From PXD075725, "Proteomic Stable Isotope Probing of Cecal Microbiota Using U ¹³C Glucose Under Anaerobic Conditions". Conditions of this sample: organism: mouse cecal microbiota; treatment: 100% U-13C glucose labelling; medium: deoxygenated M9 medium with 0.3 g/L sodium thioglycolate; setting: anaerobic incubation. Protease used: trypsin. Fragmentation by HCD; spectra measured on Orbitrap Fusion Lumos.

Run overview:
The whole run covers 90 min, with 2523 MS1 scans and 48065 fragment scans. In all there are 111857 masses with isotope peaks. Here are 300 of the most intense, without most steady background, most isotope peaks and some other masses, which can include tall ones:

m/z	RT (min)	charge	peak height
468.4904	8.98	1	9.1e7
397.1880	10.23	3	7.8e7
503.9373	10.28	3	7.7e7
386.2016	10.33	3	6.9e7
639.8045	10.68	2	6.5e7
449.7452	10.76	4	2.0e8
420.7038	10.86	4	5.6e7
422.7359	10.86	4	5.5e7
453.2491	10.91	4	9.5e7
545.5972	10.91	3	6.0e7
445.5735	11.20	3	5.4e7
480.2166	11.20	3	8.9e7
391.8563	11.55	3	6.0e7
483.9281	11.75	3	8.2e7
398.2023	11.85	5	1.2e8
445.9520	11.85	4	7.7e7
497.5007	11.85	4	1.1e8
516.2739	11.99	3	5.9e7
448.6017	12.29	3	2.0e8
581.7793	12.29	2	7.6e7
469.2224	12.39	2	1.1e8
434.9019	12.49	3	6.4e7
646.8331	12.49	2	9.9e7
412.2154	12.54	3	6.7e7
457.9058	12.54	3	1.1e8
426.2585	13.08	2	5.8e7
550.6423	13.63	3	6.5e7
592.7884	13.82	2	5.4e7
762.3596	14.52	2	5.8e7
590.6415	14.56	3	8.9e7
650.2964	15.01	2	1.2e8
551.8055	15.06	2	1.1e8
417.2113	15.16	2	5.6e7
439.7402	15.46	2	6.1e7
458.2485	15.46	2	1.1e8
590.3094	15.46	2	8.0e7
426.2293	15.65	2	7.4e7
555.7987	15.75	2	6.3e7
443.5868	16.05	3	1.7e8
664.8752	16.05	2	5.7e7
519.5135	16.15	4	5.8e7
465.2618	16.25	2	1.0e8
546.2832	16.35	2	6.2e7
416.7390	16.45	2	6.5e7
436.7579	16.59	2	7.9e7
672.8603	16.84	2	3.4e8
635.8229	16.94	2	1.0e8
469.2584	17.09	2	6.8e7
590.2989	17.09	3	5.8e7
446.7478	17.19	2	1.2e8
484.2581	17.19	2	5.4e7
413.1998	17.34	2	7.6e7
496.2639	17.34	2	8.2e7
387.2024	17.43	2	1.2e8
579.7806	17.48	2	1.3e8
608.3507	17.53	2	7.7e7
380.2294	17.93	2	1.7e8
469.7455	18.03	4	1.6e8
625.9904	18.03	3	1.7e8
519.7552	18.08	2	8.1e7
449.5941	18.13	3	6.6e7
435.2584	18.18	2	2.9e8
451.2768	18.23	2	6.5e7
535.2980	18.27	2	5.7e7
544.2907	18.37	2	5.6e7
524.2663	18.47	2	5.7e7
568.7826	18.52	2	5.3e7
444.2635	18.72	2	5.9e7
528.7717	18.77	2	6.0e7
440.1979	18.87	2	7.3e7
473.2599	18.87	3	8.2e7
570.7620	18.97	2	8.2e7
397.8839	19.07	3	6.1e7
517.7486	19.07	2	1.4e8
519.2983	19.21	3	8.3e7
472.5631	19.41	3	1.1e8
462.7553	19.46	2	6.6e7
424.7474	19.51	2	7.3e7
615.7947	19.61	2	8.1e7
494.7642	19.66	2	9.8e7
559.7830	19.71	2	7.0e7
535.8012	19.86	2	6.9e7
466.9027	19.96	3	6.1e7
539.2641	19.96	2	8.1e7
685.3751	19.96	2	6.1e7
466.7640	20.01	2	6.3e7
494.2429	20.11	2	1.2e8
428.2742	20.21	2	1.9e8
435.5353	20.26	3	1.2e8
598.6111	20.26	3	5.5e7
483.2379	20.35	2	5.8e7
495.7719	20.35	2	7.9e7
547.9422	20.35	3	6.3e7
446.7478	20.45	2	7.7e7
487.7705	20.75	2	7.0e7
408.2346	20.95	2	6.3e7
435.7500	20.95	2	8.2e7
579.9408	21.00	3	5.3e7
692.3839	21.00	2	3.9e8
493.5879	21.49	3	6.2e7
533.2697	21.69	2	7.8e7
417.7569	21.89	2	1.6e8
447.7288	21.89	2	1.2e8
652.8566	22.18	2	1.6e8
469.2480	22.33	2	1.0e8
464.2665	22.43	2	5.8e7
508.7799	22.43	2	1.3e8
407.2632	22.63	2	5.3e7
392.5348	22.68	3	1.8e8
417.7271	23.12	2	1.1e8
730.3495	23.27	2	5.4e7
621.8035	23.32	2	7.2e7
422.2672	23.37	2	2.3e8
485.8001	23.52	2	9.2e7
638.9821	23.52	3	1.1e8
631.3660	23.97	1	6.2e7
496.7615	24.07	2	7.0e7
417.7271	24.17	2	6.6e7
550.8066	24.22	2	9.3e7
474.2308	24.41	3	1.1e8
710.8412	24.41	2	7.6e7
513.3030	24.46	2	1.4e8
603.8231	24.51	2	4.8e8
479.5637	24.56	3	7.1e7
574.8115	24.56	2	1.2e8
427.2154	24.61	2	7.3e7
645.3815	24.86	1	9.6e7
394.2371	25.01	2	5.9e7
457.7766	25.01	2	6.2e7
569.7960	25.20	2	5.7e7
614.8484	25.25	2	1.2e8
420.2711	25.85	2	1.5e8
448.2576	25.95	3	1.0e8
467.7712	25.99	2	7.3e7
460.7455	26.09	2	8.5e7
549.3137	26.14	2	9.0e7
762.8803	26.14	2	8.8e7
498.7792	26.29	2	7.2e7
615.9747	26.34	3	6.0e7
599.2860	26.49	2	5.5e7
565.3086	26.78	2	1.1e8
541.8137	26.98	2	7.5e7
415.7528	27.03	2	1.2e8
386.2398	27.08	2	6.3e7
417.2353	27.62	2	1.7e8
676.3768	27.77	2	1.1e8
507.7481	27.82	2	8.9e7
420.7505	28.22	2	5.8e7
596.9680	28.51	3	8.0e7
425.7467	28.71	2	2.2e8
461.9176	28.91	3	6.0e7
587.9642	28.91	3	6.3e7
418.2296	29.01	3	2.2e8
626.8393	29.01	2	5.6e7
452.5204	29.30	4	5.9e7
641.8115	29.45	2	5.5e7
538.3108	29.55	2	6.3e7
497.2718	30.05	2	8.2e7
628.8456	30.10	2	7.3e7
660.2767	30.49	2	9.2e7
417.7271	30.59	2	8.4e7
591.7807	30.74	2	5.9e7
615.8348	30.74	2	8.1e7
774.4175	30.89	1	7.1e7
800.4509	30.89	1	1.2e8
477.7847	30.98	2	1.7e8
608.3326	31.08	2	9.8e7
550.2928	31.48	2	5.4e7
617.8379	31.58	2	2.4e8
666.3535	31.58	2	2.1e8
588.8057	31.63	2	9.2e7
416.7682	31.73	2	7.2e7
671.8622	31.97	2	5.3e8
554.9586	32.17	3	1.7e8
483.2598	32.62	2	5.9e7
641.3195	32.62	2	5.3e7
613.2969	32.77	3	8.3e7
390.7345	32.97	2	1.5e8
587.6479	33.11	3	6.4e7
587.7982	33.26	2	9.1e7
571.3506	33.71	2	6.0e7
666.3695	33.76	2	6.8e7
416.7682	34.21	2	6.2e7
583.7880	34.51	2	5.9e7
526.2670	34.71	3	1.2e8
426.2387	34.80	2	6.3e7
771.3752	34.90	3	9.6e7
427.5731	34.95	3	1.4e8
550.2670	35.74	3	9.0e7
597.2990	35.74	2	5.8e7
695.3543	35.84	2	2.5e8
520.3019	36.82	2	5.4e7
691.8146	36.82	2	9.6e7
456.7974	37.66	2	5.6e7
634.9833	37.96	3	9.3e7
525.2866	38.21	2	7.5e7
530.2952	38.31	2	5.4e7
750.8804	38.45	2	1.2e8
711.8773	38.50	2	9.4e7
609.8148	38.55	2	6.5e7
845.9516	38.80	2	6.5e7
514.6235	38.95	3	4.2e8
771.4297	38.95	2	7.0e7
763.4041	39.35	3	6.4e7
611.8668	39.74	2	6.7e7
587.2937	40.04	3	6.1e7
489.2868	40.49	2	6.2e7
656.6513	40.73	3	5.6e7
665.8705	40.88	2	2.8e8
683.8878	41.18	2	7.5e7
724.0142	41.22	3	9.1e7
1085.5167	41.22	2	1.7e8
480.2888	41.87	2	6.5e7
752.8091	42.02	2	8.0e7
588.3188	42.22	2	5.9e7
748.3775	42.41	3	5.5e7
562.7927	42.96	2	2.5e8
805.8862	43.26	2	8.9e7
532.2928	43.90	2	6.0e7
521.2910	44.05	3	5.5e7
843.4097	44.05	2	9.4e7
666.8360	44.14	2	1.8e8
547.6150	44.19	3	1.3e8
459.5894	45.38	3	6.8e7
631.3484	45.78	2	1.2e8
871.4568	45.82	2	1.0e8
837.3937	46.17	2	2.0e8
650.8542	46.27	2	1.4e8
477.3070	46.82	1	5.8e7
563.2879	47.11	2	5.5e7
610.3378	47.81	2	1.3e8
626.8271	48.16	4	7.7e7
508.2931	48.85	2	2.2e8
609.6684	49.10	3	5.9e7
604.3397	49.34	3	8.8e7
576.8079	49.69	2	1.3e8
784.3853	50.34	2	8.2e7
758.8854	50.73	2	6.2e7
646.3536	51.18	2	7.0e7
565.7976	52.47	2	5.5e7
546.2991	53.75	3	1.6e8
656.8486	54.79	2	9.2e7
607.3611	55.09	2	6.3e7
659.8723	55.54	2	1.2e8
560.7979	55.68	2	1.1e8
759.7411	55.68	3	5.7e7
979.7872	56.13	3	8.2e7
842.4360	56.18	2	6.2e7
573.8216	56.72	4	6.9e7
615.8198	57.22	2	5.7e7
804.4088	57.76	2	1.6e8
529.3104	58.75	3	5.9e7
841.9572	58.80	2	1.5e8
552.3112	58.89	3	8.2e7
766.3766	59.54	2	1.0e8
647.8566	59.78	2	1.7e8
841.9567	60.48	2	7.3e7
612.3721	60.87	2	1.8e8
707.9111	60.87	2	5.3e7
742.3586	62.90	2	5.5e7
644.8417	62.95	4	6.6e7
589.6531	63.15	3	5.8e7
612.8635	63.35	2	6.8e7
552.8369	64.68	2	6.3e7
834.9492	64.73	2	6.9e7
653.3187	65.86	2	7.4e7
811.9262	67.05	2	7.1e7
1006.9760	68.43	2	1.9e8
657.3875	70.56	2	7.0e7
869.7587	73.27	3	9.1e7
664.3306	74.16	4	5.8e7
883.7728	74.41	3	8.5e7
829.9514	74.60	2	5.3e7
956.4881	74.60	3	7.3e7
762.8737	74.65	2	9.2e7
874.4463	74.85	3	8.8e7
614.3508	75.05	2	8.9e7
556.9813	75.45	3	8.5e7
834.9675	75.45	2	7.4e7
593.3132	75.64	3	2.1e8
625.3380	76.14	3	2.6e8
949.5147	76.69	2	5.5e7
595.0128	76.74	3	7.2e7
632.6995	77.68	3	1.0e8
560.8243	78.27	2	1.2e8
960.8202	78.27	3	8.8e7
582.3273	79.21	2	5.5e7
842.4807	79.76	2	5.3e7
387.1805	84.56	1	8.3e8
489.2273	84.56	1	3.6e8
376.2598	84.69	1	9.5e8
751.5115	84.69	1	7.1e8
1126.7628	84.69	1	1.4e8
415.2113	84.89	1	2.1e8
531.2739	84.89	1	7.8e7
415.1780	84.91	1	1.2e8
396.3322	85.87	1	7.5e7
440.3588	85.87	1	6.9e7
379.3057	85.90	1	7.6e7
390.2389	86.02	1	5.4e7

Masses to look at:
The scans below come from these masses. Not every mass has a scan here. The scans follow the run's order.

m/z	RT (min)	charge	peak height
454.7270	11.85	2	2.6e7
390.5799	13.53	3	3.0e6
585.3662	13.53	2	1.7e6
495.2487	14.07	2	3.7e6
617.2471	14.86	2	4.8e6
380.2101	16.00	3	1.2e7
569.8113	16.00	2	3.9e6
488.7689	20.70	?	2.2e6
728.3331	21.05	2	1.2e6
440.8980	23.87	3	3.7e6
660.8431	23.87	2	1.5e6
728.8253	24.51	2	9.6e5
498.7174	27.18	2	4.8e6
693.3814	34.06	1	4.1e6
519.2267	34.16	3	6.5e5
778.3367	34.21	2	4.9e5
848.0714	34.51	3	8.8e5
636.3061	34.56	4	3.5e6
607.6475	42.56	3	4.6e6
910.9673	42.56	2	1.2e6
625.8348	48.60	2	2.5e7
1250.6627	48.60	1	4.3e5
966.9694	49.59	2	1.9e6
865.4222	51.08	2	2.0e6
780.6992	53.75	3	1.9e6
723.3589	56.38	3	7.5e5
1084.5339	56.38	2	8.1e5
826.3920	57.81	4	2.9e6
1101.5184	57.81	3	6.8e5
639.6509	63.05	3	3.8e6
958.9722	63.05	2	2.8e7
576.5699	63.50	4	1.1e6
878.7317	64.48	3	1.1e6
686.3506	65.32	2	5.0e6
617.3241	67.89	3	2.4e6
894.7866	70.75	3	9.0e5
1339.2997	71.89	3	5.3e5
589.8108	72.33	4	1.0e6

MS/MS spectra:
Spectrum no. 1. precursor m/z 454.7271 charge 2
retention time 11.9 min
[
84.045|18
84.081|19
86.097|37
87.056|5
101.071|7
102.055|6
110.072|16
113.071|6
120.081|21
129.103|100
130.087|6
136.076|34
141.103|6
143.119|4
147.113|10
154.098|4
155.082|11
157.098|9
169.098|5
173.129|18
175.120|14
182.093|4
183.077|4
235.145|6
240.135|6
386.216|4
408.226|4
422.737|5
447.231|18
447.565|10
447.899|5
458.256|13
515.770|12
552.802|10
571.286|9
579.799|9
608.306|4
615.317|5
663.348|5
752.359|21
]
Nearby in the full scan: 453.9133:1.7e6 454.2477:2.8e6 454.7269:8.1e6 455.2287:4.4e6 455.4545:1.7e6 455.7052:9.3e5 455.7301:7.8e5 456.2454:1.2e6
Labelled peaks:
84.045	E-H2O immonium
84.081	K-NH3 immonium
87.056	N immonium
102.055	E immonium
120.081	F immonium
129.103	a2
130.087	y1-NH3
147.113	y1
157.098	b2
408.226	y3
608.306	y5
752.359	y7
Candidate: GVGSAENFK (prob. 98%)

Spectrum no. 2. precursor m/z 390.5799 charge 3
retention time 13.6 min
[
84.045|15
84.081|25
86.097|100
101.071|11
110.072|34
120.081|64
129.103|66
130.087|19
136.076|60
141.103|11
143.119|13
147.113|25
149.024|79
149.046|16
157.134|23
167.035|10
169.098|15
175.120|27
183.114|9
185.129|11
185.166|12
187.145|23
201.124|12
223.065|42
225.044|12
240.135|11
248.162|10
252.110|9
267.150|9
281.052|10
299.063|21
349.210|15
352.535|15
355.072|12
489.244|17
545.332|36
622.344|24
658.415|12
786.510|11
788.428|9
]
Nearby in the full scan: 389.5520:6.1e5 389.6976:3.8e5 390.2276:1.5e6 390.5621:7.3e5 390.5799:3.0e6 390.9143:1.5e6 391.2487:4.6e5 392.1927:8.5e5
Labelled peaks:
84.045	Q-NH3 immonium
84.081	K-NH3 immonium
86.097	L/I immonium
101.071	Q immonium
129.103	y1-H2O
130.087	y1-NH3
147.113	y1
157.134	a2
185.129	b2
248.162	y2
349.210	y3
545.332	y5
658.415	y6
786.510	y7
Candidate: LAAQKLPVTTK (prob. 99%)

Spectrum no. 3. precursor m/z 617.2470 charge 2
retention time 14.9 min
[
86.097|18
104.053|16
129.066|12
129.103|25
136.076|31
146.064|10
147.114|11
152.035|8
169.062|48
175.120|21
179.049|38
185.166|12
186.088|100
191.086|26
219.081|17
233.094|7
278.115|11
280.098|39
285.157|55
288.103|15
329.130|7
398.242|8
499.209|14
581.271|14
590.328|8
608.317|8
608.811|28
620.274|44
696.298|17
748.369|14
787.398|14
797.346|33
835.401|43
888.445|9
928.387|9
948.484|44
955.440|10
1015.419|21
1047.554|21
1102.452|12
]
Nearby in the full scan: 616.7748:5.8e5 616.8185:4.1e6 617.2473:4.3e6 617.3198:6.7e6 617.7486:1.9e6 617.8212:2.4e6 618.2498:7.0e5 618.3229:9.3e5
Labelled peaks:
104.053	M immonium
136.076	Y immonium
175.120	y1
191.086	a2
219.081	b2
278.115	a3
288.103	b3-H2O
499.209	y8-H2O^2
581.271	y4
696.298	y5
797.346	y6
928.387	y7
1015.419	y8
1102.452	y9
Candidate: MSSMTDYQN[Deamidated]R (prob. 80%); MSSMTDYQ[Deamidated]NR (prob. 15%)
The site of the modification is ambiguous.

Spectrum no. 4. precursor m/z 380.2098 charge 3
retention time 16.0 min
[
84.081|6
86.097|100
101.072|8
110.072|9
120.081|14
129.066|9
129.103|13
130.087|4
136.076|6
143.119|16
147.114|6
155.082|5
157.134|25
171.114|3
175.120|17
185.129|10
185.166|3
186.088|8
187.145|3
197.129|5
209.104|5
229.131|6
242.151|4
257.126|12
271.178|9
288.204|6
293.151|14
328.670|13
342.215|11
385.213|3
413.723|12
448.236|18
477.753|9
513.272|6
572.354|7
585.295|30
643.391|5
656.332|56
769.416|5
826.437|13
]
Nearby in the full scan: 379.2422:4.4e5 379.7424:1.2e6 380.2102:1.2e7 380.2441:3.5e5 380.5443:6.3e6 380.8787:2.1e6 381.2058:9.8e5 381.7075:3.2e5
Labelled peaks:
86.097	L/I immonium
101.072	int(AG-CO)
110.072	H immonium
129.066	int(AG)
143.119	int(GI-CO)
157.134	a2
171.114	int(GI)
175.120	y1
185.129	b2
186.088	int(GAG)
209.104	int(AH)
242.151	b3
257.126	int(AGAG)
271.178	y2-NH3
288.204	y2
293.151	y4^2
328.670	y5^2
385.213	y6^2
413.723	y7^2
448.236	y3
477.753	y9^2
513.272	y10^2
585.295	y4
656.332	y5
769.416	y6
826.437	y7
Candidate: IAGAGIAHC[Carbamidomethyl]LR (prob. 99%)

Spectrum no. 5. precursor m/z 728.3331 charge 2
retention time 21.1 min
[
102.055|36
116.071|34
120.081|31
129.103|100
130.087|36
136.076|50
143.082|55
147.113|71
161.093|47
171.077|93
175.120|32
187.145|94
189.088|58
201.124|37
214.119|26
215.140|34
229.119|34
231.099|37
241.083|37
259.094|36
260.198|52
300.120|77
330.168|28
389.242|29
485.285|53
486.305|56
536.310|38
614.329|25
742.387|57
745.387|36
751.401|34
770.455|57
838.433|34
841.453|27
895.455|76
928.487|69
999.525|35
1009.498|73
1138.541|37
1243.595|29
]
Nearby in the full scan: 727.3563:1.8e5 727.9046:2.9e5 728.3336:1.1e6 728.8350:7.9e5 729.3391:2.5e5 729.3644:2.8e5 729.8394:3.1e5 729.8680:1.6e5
Labelled peaks:
102.055	E immonium
120.081	F immonium
129.103	y1-H2O
130.087	y1-NH3
147.113	y1
161.093	a2
171.077	b2-H2O
189.088	b2
231.099	int(TE)
241.083	int(EE-H2O)
259.094	int(EE)
260.198	y2
300.120	b3-H2O
389.242	y3
536.310	y4
751.401	y6
838.433	y7
895.455	y8
1009.498	y9
1138.541	y10
Candidate: STEENGSNTFELK (prob. 99%)

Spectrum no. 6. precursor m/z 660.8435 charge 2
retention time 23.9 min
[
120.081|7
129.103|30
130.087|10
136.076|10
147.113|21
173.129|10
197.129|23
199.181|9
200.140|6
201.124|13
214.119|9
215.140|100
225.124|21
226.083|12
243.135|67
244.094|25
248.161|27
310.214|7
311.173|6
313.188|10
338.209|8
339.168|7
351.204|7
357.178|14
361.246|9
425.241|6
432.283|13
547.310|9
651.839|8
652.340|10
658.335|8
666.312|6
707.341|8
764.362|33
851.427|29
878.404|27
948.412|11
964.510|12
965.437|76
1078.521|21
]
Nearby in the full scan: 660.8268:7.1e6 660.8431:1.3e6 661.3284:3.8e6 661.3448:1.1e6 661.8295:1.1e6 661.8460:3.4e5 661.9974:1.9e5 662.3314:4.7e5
Labelled peaks:
120.081	F immonium
129.103	y1-H2O
130.087	y1-NH3
147.113	y1
226.083	b2-H2O
244.094	b2
339.168	b3-H2O
351.204	y3
357.178	b3
651.839	parent-H2O^2
652.340	parent-H2O^2 M+1
666.312	y6
851.427	y8
964.510	y9
Candidate: ENLLGKEGEGFK (prob. 99%)
Likely also present: ELISNGC[Carbamidomethyl]DAITK (2+), giving b2 243.135, y2 248.161, y3 361.246, y4 432.283, y5 547.310, y6 707.341, y7 764.362, y8 878.404, y9 965.437, y10 1078.521

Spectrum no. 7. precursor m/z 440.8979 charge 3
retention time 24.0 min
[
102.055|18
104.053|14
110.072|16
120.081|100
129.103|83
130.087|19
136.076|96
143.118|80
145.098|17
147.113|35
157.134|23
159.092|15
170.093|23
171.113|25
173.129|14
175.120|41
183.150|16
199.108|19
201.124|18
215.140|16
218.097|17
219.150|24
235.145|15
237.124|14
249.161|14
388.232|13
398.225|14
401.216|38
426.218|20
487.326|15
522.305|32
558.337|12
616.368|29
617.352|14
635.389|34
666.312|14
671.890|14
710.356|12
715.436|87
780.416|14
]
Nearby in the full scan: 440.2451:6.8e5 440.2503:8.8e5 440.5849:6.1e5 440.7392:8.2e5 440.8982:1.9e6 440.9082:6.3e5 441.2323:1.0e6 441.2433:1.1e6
Labelled peaks:
102.055	a1
120.081	F immonium
129.103	y1-H2O
130.087	y1-NH3
147.113	y1
426.218	y8^2
666.312	y6
Candidate: ENLLGKEGEGFK (prob. 90%)

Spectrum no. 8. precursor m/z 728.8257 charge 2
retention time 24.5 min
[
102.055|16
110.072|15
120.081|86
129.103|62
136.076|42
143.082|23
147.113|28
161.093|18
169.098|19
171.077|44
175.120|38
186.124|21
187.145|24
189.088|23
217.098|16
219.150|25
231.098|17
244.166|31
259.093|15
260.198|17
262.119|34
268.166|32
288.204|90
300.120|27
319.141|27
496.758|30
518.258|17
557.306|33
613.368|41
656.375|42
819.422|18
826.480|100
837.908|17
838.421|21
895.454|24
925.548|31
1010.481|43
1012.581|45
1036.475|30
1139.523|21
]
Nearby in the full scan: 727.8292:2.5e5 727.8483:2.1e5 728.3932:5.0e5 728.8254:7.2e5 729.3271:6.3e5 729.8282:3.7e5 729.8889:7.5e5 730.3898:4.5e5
Against scan 5, the neutral mass is about 0.99 Da heavier. Recurring here: scan 5's b2, y1, y2 and y8. Moved by the same mass: that scan's y9 to 1010.481, y10 to 1139.523.
Labelled peaks:
102.055	E immonium
120.081	F immonium
129.103	y1-H2O
147.113	y1
161.093	a2
171.077	b2-H2O
189.088	b2
260.198	y2
300.120	b3-H2O
895.454	y8
1010.481	y9
1139.523	y10
Candidate: STEEN[Deamidated]GSNTFELK (prob. 99%)

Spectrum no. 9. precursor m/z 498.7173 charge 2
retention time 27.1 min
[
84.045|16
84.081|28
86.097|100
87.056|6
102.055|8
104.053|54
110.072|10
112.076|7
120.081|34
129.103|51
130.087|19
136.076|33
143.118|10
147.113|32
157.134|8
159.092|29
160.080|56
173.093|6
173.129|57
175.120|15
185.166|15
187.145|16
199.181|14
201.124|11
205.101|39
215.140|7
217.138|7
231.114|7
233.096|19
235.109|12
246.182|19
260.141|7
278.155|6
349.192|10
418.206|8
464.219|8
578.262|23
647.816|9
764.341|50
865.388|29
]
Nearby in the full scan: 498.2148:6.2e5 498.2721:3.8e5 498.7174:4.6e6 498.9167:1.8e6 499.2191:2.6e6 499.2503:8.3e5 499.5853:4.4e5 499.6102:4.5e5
Labelled peaks:
84.081	K-NH3 immonium
87.056	N immonium
104.053	M immonium
129.103	y1-H2O
130.087	y1-NH3
147.113	y1
159.092	W immonium
205.101	a2
233.096	b2
260.141	y2-H2O
278.155	y2
349.192	y3
464.219	y4
578.262	y5
764.341	y6
865.388	y7
Candidate: MTWNDAMK (prob. 99%)

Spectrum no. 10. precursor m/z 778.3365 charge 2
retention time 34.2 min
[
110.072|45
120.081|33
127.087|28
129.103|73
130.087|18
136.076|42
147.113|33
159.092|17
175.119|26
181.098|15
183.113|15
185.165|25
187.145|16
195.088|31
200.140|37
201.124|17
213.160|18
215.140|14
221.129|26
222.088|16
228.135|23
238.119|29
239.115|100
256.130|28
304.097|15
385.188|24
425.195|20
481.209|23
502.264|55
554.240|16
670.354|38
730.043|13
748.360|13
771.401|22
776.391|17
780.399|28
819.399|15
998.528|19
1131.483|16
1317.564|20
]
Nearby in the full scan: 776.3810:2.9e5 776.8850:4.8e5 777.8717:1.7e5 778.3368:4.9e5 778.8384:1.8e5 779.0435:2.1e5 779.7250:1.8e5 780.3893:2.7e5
Labelled peaks:
110.072	H immonium
120.081	F immonium
129.103	y1-H2O
130.087	y1-NH3
147.113	y1
159.092	W immonium
239.115	b2
425.195	b3
481.209	y4
554.240	b4
1131.483	y9
1317.564	y10
Candidate: THWETC[Carbamidomethyl]FLSC[Carbamidomethyl]SK (prob. 90%)

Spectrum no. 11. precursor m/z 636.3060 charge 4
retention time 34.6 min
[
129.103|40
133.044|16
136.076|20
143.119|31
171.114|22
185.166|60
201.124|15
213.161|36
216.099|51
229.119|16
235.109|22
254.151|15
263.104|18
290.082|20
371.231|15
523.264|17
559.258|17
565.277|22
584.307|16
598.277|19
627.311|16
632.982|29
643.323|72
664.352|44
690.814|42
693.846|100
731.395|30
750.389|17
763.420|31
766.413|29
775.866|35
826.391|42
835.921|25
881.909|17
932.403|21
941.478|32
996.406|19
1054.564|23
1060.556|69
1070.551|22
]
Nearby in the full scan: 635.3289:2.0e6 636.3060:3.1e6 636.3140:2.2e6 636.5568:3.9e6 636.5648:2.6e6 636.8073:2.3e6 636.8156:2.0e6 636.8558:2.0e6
Labelled peaks:
129.103	y1-H2O
133.044	C(cam) immonium
143.119	a2
171.114	b2
371.231	int(LTGV)
559.258	b5
565.277	y9^2
632.982	y17^3
643.323	y11^2
693.846	y12^2
750.389	y13^2
835.921	y15^2
Candidate: GLC[Carbamidomethyl]EVSPEGNLTGVTEC[Carbamidomethyl]HGIERK (prob. 90%)

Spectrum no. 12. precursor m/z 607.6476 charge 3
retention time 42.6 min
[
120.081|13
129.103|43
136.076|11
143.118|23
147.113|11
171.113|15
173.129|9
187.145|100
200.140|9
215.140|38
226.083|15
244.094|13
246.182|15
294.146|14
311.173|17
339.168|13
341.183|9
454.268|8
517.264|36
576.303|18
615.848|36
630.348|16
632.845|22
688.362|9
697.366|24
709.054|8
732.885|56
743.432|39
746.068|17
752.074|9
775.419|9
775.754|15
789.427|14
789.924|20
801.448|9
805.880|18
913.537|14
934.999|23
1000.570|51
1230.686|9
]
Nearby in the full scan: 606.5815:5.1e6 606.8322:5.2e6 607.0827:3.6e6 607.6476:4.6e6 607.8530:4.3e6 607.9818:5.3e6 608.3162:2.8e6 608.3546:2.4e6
Labelled peaks:
129.103	y1-H2O
136.076	Y immonium
147.113	y1
226.083	b2-H2O
244.094	b2
246.182	y2
339.168	b3-H2O
576.303	y10^2
632.845	y11^2
688.362	y12-H2O^2
697.366	y12^2
732.885	y13^2
789.427	y14^2
789.924	y14^2 M+1
Candidate: ENIAELGYKDDVVEVK (prob. 90%)
Likely also present: TLSGIIIPDSAK (2+), giving b2 215.140, y5 517.264, y6 630.348, y7 743.432, y9 913.537, y10 1000.570

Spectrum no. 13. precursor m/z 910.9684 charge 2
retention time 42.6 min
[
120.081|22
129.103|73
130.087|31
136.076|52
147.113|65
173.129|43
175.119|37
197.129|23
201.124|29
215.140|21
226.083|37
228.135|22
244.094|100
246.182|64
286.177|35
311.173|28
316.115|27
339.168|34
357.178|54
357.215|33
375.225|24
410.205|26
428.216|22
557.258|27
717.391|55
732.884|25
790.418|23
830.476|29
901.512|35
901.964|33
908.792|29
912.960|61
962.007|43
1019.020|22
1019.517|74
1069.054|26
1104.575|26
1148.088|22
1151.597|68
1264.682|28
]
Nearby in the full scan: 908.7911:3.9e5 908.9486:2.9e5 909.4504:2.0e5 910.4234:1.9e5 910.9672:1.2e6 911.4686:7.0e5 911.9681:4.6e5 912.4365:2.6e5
The same neutral mass as scan 12, at another charge and at about the same time. The peaks in common include scan 12's b2, y1, y2 and y13^2.
Labelled peaks:
129.103	y1-H2O
130.087	y1-NH3
136.076	Y immonium
147.113	y1
226.083	b2-H2O
228.135	int(NI)
244.094	b2
246.182	y2
339.168	b3-H2O
357.178	b3
357.215	y3-H2O
375.225	y3
410.205	b4-H2O
428.216	b4
557.258	b5
732.884	y13^2
901.964	parent-H2O^2
1151.597	y10
1264.682	y11
Candidate: ENIAELGYKDDVVEVK (prob. 99%)

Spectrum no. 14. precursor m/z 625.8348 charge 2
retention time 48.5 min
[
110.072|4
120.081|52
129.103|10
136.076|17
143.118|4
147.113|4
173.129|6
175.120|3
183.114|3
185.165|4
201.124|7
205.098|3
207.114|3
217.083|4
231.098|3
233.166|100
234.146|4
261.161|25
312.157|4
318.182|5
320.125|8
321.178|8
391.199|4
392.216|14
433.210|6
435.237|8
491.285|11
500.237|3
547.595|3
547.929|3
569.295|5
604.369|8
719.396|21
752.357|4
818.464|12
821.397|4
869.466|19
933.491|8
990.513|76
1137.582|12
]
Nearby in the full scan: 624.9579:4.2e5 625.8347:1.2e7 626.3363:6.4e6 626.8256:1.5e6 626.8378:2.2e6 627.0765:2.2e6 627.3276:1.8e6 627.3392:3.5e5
Labelled peaks:
120.081	F immonium
129.103	y1-H2O
147.113	y1
205.098	int(FG)
233.166	a2
234.146	y2
261.161	b2
318.182	b3
320.125	int(FGD)
321.178	y3
392.216	y4
433.210	b4
491.285	y5
569.295	y11^2
604.369	y6
719.396	y7
818.464	y8
933.491	y9
990.513	y10
1137.582	y11
Candidate: LFGDVDIVASSK (prob. 99%)

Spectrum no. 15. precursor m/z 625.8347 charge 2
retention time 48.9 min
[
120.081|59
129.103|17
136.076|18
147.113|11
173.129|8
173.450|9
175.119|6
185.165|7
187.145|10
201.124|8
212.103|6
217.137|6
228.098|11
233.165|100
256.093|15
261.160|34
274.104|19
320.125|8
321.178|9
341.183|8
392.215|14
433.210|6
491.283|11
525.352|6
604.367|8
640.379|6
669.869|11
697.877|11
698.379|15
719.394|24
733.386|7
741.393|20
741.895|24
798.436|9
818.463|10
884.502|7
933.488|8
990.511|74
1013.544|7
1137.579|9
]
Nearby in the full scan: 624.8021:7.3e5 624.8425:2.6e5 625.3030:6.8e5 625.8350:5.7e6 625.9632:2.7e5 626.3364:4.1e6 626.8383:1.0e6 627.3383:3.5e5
Same precursor as scan 14 and at about the same time. Shared peaks include scan 14's y4, y5, y6, y7, y8, y9, y10 and y11.
Labelled peaks:
120.081	F immonium
129.103	y1-H2O
147.113	y1
233.165	a2
261.160	b2
320.125	int(FGD)
321.178	y3
392.215	y4
433.210	b4
491.283	y5
604.367	y6
719.394	y7
818.463	y8
933.488	y9
990.511	y10
1137.579	y11
Candidate: LFGDVDIVASSK (prob. 99%)

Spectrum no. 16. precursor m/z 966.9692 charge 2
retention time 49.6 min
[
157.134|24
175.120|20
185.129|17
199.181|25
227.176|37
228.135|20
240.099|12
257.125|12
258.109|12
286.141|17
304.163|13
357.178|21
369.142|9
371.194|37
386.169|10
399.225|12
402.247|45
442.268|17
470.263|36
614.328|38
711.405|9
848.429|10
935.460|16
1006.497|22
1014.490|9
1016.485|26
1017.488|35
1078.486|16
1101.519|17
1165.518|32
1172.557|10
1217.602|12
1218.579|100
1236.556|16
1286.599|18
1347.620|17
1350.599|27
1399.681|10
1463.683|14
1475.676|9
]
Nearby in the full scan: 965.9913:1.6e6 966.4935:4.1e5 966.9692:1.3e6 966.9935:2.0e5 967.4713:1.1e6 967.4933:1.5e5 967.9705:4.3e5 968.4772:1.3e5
Labelled peaks:
157.134	a2
175.120	y1
185.129	b2
286.141	int(ADV)
304.163	y2
371.194	b4
399.225	int(IADV)
442.268	a5
470.263	b5
1014.490	y9-CH4SO
1078.486	y9
1101.519	y10-CH4SO
1165.518	y10
1172.557	y11-CH4SO
1236.556	y11
1286.599	y12-CH4SO
1350.599	y12
1399.681	y13-CH4SO
1463.683	y13
Candidate: AIADVINASGNDM[Oxidation]ELVER (prob. 99%)

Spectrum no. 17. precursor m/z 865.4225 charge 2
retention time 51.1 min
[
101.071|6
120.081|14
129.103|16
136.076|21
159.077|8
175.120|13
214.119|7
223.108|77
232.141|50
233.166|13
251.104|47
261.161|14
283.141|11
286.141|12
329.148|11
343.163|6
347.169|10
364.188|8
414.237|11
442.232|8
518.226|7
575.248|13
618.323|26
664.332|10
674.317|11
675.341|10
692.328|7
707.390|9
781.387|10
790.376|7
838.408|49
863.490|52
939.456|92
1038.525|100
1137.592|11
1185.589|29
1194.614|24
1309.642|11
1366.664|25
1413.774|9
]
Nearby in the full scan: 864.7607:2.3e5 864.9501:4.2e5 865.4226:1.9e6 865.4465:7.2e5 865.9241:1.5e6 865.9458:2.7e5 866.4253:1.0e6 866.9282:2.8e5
Labelled peaks:
136.076	Y immonium
159.077	int(TG)
175.120	y1
223.108	a2
232.141	y2
251.104	b2
286.141	int(LGD)
329.148	int(GDGV)
343.163	int(LGDG)
347.169	y3
364.188	b3
518.226	b5-H2O
575.248	b6-H2O
618.323	y6
664.332	a7
674.317	b7-H2O
692.328	b7
781.387	y7
838.408	y8
939.456	y9
1038.525	y10
1137.592	y11
1194.614	y12
1309.642	y13
1366.664	y14
Candidate: SYLGDGVVTGYGTIDGR (prob. 99%)

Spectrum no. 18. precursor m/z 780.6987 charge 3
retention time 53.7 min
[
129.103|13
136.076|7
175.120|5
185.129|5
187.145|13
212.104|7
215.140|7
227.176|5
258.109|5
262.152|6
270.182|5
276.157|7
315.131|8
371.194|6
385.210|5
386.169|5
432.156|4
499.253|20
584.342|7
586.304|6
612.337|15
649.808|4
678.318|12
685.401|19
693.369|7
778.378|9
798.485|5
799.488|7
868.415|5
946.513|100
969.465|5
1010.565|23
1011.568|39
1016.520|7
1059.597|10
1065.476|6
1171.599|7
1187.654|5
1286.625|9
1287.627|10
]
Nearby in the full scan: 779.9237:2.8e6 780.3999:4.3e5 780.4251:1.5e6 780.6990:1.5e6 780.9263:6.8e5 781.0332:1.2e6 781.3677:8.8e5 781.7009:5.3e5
Labelled peaks:
129.103	y1-H2O
212.104	b2
276.157	y2
649.808	y12^2
678.318	y13^2
778.378	y15^2
868.415	y8
969.465	y9
Candidate: NPDLDMVSIGPTMTGVHSPDEK (prob. 90%)
Likely also present: IAGEQLPGVFNVSAR (2+), giving y1 175.120, b2 185.129, b4 371.194, b5 499.253, b6 612.337, y6 693.369, y9 946.513, y10 1059.597, y11 1187.654

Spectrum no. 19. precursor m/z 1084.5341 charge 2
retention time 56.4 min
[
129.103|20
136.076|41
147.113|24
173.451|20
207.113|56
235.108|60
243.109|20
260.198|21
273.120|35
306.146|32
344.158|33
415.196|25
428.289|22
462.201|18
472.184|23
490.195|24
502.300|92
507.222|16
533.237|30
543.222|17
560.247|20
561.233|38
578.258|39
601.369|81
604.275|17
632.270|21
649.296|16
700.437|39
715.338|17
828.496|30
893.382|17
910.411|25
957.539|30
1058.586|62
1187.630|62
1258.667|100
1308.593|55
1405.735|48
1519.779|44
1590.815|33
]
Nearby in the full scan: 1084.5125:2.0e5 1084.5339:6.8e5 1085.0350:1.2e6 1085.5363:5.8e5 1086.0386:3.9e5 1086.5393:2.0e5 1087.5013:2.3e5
Labelled peaks:
129.103	y1-H2O
136.076	Y immonium
147.113	y1
207.113	a2
235.108	b2
243.109	int(NQ)
260.198	y2
273.120	int(ASN)
306.146	b3
344.158	int(ASNA)
462.201	int(NFAE)
490.195	b5-NH3
502.300	y4
507.222	b5
560.247	b6-H2O
561.233	b6-NH3
578.258	b6
601.369	y5
632.270	b7-NH3
649.296	b7
700.437	y6
828.496	y7
893.382	b9-NH3
910.411	b9
957.539	y8
1058.586	y9
1187.630	y10
1258.667	y11
1405.735	y12
1519.779	y13
1590.815	y14
Candidate: AYASNAANFAETEQVVNQIK (prob. 99%)

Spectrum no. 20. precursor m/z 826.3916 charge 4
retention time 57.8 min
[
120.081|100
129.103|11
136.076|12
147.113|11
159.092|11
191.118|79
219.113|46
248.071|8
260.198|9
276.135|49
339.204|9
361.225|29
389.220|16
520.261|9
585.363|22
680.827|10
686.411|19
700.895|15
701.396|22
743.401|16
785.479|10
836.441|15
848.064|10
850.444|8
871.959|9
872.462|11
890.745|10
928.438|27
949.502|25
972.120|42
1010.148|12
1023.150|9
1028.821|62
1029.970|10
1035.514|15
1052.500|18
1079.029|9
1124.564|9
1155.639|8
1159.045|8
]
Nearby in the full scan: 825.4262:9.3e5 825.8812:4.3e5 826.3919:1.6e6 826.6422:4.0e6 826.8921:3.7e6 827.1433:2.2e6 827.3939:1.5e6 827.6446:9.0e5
Labelled peaks:
120.081	F immonium
129.103	y1-H2O
147.113	y1
159.092	W immonium
191.118	a2
219.113	b2
248.071	int(C[Carbamidomethyl]S)
260.198	y2
276.135	b3
361.225	a4
389.220	b4
520.261	b5
585.363	y5
686.411	y6
743.401	y13^2
785.479	y7
836.441	y14^2
871.959	y15^2
872.462	y15^2 M+1
890.745	y23^3
928.438	y24^3
972.120	y25^3
1028.821	y27^3
1035.514	y18^2
1052.500	y28^3
1079.029	y19^2
1155.639	y10
1159.045	y20^2
Candidate: FAGLMIESHC[Carbamidomethyl]SPDDAWSDKNQQVTPEVLK (prob. 99%)

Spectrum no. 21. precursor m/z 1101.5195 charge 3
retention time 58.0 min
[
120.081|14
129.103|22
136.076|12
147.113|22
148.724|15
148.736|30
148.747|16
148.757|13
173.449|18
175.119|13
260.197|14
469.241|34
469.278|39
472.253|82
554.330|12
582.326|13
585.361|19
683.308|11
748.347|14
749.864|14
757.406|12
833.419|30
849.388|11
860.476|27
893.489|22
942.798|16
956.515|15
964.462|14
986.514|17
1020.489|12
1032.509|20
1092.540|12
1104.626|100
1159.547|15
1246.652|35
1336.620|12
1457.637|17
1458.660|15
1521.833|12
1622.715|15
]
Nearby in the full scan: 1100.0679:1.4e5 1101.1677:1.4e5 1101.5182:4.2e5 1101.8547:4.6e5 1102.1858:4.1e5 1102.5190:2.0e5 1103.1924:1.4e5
The same neutral mass as scan 20, in a different charge state and at about the same time. Shared peaks include scan 20's y1, y2 and y5.
Labelled peaks:
120.081	F immonium
129.103	y1-H2O
147.113	y1
260.197	y2
585.361	y5
Candidate: FAGLMIESHC[Carbamidomethyl]SPDDAWSDKNQQVTPEVLK (prob. 60%); something unlisted (prob. 40%)

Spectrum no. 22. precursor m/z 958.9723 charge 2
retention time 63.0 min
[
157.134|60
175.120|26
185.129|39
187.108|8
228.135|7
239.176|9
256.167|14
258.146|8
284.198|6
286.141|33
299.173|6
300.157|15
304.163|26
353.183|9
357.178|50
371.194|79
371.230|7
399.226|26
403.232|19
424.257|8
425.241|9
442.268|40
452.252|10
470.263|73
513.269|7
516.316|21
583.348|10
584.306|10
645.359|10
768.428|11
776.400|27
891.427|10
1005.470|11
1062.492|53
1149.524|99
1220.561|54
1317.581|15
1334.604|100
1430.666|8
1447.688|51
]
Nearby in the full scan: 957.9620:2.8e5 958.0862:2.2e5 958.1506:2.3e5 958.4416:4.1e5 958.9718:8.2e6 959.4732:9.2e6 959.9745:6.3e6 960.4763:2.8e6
Against scan 16, this peptide measures about 15.99 Da lighter. The peaks in common include that scan's b2, b4, b5, y1 and y2. Shifted by that mass: scan 16's y9 to 1062.492, y10 to 1149.524, y11 to 1220.561, y12 to 1334.604, y13 to 1447.688.
Labelled peaks:
157.134	a2
175.120	y1
185.129	b2
228.135	int(IN)
256.167	b3
286.141	int(ADV)
299.173	int(INA)
300.157	int(IAD)
304.163	y2
353.183	b4-H2O
371.194	b4
399.226	int(IADV)
403.232	y3
442.268	a5
452.252	b5-H2O
470.263	b5
516.316	y4
583.348	b6
645.359	y5
768.428	b8
776.400	y6
891.427	y7
1005.470	y8
1062.492	y9
1149.524	y10
1220.561	y11
1317.581	y12-NH3
1334.604	y12
1430.666	y13-NH3
1447.688	y13
Candidate: AIADVINASGNDMELVER (prob. 99%)

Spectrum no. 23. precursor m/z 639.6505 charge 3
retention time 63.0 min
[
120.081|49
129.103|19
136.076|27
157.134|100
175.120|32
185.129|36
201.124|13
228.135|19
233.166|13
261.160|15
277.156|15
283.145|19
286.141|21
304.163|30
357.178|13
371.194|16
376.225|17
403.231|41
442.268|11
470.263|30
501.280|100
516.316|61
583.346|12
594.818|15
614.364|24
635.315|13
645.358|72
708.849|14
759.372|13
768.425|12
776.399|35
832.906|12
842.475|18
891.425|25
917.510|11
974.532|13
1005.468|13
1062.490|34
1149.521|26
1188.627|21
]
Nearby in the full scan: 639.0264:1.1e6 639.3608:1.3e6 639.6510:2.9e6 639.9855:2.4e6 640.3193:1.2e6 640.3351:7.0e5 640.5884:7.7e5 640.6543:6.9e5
The same neutral mass as scan 22, at another charge and at about the same time. Shared peaks include scan 22's y3, y4, y5, y6, y7, y8, y9 and y10.
Labelled peaks:
157.134	a2
175.120	y1
185.129	b2
228.135	int(IN)
286.141	int(ADV)
304.163	y2
371.194	b4
403.231	y3
442.268	a5
470.263	b5
516.316	y4
583.346	b6
645.358	y5
759.372	y6-NH3
768.425	b8
776.399	y6
891.425	y7
1005.468	y8
1062.490	y9
1149.521	y10
Candidate: AIADVINASGNDMELVER (prob. 99%)
Likely also present: VSAGVKDFIGVDIIPTGAR (3+), giving y5 501.280, y6 614.364, y8 842.475, b9 917.510, b10 974.532, b12 1188.627

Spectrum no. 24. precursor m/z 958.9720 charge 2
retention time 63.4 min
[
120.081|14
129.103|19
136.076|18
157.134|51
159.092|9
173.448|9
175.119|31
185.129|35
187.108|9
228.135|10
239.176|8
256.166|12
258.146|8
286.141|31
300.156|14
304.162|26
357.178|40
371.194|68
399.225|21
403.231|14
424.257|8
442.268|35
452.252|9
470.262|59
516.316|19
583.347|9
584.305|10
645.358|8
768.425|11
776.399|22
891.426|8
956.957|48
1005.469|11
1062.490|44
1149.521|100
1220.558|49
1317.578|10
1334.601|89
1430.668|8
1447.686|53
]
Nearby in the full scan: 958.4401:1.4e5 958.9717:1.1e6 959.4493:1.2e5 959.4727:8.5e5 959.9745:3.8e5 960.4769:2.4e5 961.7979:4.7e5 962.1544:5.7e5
The same neutral mass as scan 23, in a different charge state and at about the same time. Shared peaks include scan 23's y3, y4, y5, y6, y7, y8, y9 and y10.
Labelled peaks:
157.134	a2
175.119	y1
185.129	b2
228.135	int(IN)
256.166	b3
286.141	int(ADV)
300.156	int(IAD)
304.162	y2
371.194	b4
399.225	int(IADV)
403.231	y3
442.268	a5
452.252	b5-H2O
470.262	b5
516.316	y4
583.347	b6
645.358	y5
768.425	b8
776.399	y6
891.426	y7
1005.469	y8
1062.490	y9
1149.521	y10
1220.558	y11
1317.578	y12-NH3
1334.601	y12
1430.668	y13-NH3
1447.686	y13
Candidate: AIADVINASGNDMELVER (prob. 99%)

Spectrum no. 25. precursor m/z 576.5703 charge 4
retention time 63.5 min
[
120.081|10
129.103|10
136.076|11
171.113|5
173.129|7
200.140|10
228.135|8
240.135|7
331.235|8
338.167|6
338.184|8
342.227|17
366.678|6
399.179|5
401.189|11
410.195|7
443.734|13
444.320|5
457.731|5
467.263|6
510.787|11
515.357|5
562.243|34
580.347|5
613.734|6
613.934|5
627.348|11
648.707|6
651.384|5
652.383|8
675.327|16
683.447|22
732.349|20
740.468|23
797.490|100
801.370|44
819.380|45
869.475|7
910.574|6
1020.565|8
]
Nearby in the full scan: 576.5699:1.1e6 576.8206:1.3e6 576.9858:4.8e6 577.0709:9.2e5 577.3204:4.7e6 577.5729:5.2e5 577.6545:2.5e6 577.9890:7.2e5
Labelled peaks:
129.103	y1-H2O
510.787	y8^2
627.348	b5
652.383	y11^2
869.475	b7
1020.565	y8
Candidate: LRDEIIEMGIIPPIKDWHK (prob. 60%); something unlisted (prob. 40%)
Likely also present: HGGFYLGSIGGPAAILAK (3+), giving y3 331.235, b4 399.179, y4 444.320, y5 515.357, b5 562.243, b6 675.327, y7 683.447, b7 732.349, y8 740.468, y9 797.490, b8 819.380, y10 910.574

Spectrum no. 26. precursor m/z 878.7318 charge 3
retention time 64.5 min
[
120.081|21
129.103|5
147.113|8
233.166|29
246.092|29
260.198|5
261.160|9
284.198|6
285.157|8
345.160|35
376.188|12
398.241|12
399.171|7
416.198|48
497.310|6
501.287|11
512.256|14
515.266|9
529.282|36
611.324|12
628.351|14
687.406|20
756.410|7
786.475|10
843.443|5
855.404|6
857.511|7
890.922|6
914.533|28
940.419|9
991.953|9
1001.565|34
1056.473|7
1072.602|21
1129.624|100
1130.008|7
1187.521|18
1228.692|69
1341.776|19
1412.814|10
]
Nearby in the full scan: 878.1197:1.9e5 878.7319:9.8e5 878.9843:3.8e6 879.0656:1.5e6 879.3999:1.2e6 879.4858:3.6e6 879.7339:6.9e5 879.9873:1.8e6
Labelled peaks:
120.081	F immonium
129.103	y1-H2O
147.113	y1
233.166	a2
261.160	b2
376.188	b3
855.404	y14^2
890.922	y15^2
940.419	y7
991.953	y17^2
1056.473	y18^2
1130.008	y19^2
1187.521	y20^2
Candidate: FLDFESDAPNKAEMVNNYDWTK (prob. 90%)
Likely also present: MNVAIVGASGAVGQELLK (2+), giving b2 246.092, y2 260.198, b3 345.160, b4 416.198, b5 529.282, b6 628.351, y6 687.406, b8 756.410, y7 786.475, b9 843.443, y8 857.511, y9 914.533, y10 1001.565, y11 1072.602, y12 1129.624, y13 1228.692, y14 1341.776, y15 1412.814

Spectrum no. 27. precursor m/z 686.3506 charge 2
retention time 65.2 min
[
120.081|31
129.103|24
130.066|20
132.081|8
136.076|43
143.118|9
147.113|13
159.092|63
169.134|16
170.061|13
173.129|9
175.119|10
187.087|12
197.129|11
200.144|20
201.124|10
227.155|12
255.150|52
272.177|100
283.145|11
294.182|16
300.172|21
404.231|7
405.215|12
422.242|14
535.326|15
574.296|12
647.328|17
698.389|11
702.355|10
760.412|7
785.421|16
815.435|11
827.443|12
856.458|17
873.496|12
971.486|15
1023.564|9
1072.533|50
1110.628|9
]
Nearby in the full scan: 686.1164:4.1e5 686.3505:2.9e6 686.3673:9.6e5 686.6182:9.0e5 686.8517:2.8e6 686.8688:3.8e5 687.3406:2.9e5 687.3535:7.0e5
Labelled peaks:
120.081	F immonium
129.103	y1-H2O
136.076	Y immonium
147.113	y1
159.092	W immonium
272.177	a2
294.182	y2
300.172	b2
404.231	y3-H2O
405.215	y3-NH3
422.242	y3
535.326	y4
698.389	y5
785.421	y6
856.458	y7
971.486	y8
1072.533	y9
Candidate: WLTDASYLQFK (prob. 99%)
Likely also present: VTATPVLEYAGGSVQGTPVVLQGENVR (4+), giving y1 175.119, b2 201.124, y5 574.296, y6 702.355, y7 815.435, y10 1110.628

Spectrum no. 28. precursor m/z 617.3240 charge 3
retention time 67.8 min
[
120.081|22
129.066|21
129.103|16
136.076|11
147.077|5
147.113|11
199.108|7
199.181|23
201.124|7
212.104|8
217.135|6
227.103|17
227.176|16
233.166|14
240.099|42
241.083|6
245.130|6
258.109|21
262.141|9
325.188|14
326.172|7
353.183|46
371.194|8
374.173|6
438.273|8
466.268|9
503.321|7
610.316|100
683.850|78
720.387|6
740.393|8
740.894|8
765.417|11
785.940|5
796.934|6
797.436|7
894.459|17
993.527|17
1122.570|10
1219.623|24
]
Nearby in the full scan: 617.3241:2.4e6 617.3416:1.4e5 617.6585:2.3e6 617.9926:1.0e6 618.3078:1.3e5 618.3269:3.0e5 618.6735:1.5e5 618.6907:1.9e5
Labelled peaks:
120.081	F immonium
129.103	y1-H2O
147.113	y1
199.108	int(PE-CO)
199.181	int(LI-CO)
217.135	int(FP-CO)
227.103	int(PE)
227.176	int(LI)
240.099	b2-H2O
241.083	b2-NH3
245.130	int(FP)
258.109	b2
262.141	y2
326.172	int(PEV)
353.183	b3-H2O
371.194	b3
374.173	int(FPE)
466.268	b4-H2O
503.321	y4
610.316	y10^2
683.850	y11^2
740.393	y12^2
740.894	y12^2 M+1
765.417	y6
796.934	y13^2
797.436	y13^2 M+1
894.459	y7
993.527	y8
1122.570	y9
1219.623	y10
Candidate: EQLIFPEVEFDKIDK (prob. 99%)

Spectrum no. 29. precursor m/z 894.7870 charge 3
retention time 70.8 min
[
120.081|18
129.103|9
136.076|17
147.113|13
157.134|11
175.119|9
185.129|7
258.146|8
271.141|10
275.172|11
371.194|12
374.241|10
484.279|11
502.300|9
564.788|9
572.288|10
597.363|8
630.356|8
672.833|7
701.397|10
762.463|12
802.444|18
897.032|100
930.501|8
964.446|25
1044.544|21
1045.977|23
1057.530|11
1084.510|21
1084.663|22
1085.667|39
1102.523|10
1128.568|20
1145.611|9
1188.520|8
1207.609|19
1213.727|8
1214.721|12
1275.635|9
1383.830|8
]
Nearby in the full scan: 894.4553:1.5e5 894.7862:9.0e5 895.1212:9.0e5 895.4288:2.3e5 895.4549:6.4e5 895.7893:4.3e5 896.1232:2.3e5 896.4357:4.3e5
Labelled peaks:
120.081	F immonium
129.103	y1-H2O
136.076	Y immonium
147.113	y1
258.146	y2-NH3
275.172	y2
374.241	y3
502.300	y4
564.788	b10^2
630.356	y5
672.833	b12-H2O^2
701.397	y6
802.444	y7
930.501	y8
1044.544	y9
1057.530	b9
1128.568	b10
1207.609	y10
1275.635	b11
Candidate: DRLQNETSLAFSLYNQTAQQVQK (prob. 99%)

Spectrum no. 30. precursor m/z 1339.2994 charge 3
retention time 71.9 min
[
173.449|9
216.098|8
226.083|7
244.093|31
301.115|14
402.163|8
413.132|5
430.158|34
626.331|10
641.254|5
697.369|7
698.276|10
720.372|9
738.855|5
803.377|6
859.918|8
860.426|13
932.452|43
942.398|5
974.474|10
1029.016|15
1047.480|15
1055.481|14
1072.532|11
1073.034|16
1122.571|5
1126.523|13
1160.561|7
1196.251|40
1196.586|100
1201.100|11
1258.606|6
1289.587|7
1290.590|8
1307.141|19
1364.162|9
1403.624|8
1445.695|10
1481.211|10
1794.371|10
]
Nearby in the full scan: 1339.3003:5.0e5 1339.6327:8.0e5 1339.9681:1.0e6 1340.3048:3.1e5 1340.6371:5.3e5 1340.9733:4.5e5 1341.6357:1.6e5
Labelled peaks:
216.098	a2
226.083	b2-H2O
244.093	b2
301.115	b3
402.163	a4
413.132	b4-NH3
430.158	b4
641.254	b7
698.276	b8
720.372	y6
738.855	y13^2
803.377	y14^2
859.918	y15^2
860.426	y15^2 M+1
932.452	y8
942.398	b10
1029.016	y18^2
1047.480	y9
1055.481	b11
1072.532	y19^2
1073.034	y19^2 M+1
1126.523	b12
1160.561	y10
1201.100	y22^2
1258.606	y23^2
1289.587	b13
1290.590	b13 M+1
1307.141	y24^2
1364.162	y25^2
1403.624	b14
1445.695	y26^2
1481.211	y27^2
Candidate: NEGEPGGGPFLAYNPDGTVSPQILESTQIDPDNKEAMK (prob. 99%)

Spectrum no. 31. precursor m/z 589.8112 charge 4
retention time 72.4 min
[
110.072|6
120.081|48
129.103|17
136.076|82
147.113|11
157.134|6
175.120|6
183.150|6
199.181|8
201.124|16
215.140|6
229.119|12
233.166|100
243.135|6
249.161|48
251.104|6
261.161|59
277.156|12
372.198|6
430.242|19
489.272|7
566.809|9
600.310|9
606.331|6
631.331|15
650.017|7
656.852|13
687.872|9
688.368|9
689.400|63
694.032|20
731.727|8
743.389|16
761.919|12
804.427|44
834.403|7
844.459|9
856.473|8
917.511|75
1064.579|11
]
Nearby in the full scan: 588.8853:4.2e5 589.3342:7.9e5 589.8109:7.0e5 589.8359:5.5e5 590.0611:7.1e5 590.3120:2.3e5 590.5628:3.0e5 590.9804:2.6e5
Labelled peaks:
110.072	H immonium
129.103	y1-H2O
136.076	Y immonium
147.113	y1
249.161	a2
277.156	b2
372.198	y6^2
600.310	y10^2
606.331	y5
656.852	y11^2
694.032	y18^3
731.727	y19^3
743.389	y6
761.919	y13^2
834.403	b7
856.473	y7
Candidate: YLDQGKEPLIDDIIHLNTMK (prob. 90%)
Likely also present: LFIDPQGLFK (2+), giving b2 261.161, b4 489.272, y6 689.400, y7 804.427, y8 917.511, y9 1064.579

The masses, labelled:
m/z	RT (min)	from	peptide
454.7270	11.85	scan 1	GVGSAENFK
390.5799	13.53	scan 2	LAAQKLPVTTK
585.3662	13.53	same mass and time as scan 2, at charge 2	LAAQKLPVTTK
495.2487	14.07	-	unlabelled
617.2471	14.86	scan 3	MSSMTDYQN[Deamidated]R (site uncertain)
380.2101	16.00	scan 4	IAGAGIAHC[Carbamidomethyl]LR
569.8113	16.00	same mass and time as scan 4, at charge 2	IAGAGIAHC[Carbamidomethyl]LR
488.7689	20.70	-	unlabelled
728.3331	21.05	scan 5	STEENGSNTFELK
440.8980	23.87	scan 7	ENLLGKEGEGFK
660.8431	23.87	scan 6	ENLLGKEGEGFK
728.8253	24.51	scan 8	STEEN[Deamidated]GSNTFELK
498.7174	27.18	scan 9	MTWNDAMK
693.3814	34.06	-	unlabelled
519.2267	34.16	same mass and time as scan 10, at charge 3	THWETC[Carbamidomethyl]FLSC[Carbamidomethyl]SK
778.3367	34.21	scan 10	THWETC[Carbamidomethyl]FLSC[Carbamidomethyl]SK
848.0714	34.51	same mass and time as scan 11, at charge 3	GLC[Carbamidomethyl]EVSPEGNLTGVTEC[Carbamidomethyl]HGIERK
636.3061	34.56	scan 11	GLC[Carbamidomethyl]EVSPEGNLTGVTEC[Carbamidomethyl]HGIERK
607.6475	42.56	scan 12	ENIAELGYKDDVVEVK
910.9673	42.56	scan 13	ENIAELGYKDDVVEVK
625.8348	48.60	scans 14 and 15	LFGDVDIVASSK
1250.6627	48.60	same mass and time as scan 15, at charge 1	LFGDVDIVASSK
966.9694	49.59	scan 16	AIADVINASGNDM[Oxidation]ELVER
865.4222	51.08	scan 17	SYLGDGVVTGYGTIDGR
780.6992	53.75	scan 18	NPDLDMVSIGPTMTGVHSPDEK
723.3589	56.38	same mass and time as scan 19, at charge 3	AYASNAANFAETEQVVNQIK
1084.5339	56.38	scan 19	AYASNAANFAETEQVVNQIK
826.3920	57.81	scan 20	FAGLMIESHC[Carbamidomethyl]SPDDAWSDKNQQVTPEVLK
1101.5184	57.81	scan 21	FAGLMIESHC[Carbamidomethyl]SPDDAWSDKNQQVTPEVLK (uncertain)
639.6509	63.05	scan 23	AIADVINASGNDMELVER
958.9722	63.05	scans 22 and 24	AIADVINASGNDMELVER
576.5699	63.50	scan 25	LRDEIIEMGIIPPIKDWHK (uncertain)
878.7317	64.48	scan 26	FLDFESDAPNKAEMVNNYDWTK
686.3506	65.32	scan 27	WLTDASYLQFK
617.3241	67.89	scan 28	EQLIFPEVEFDKIDK
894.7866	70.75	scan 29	DRLQNETSLAFSLYNQTAQQVQK
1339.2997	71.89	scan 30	NEGEPGGGPFLAYNPDGTVSPQILESTQIDPDNKEAMK
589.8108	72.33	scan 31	YLDQGKEPLIDDIIHLNTMK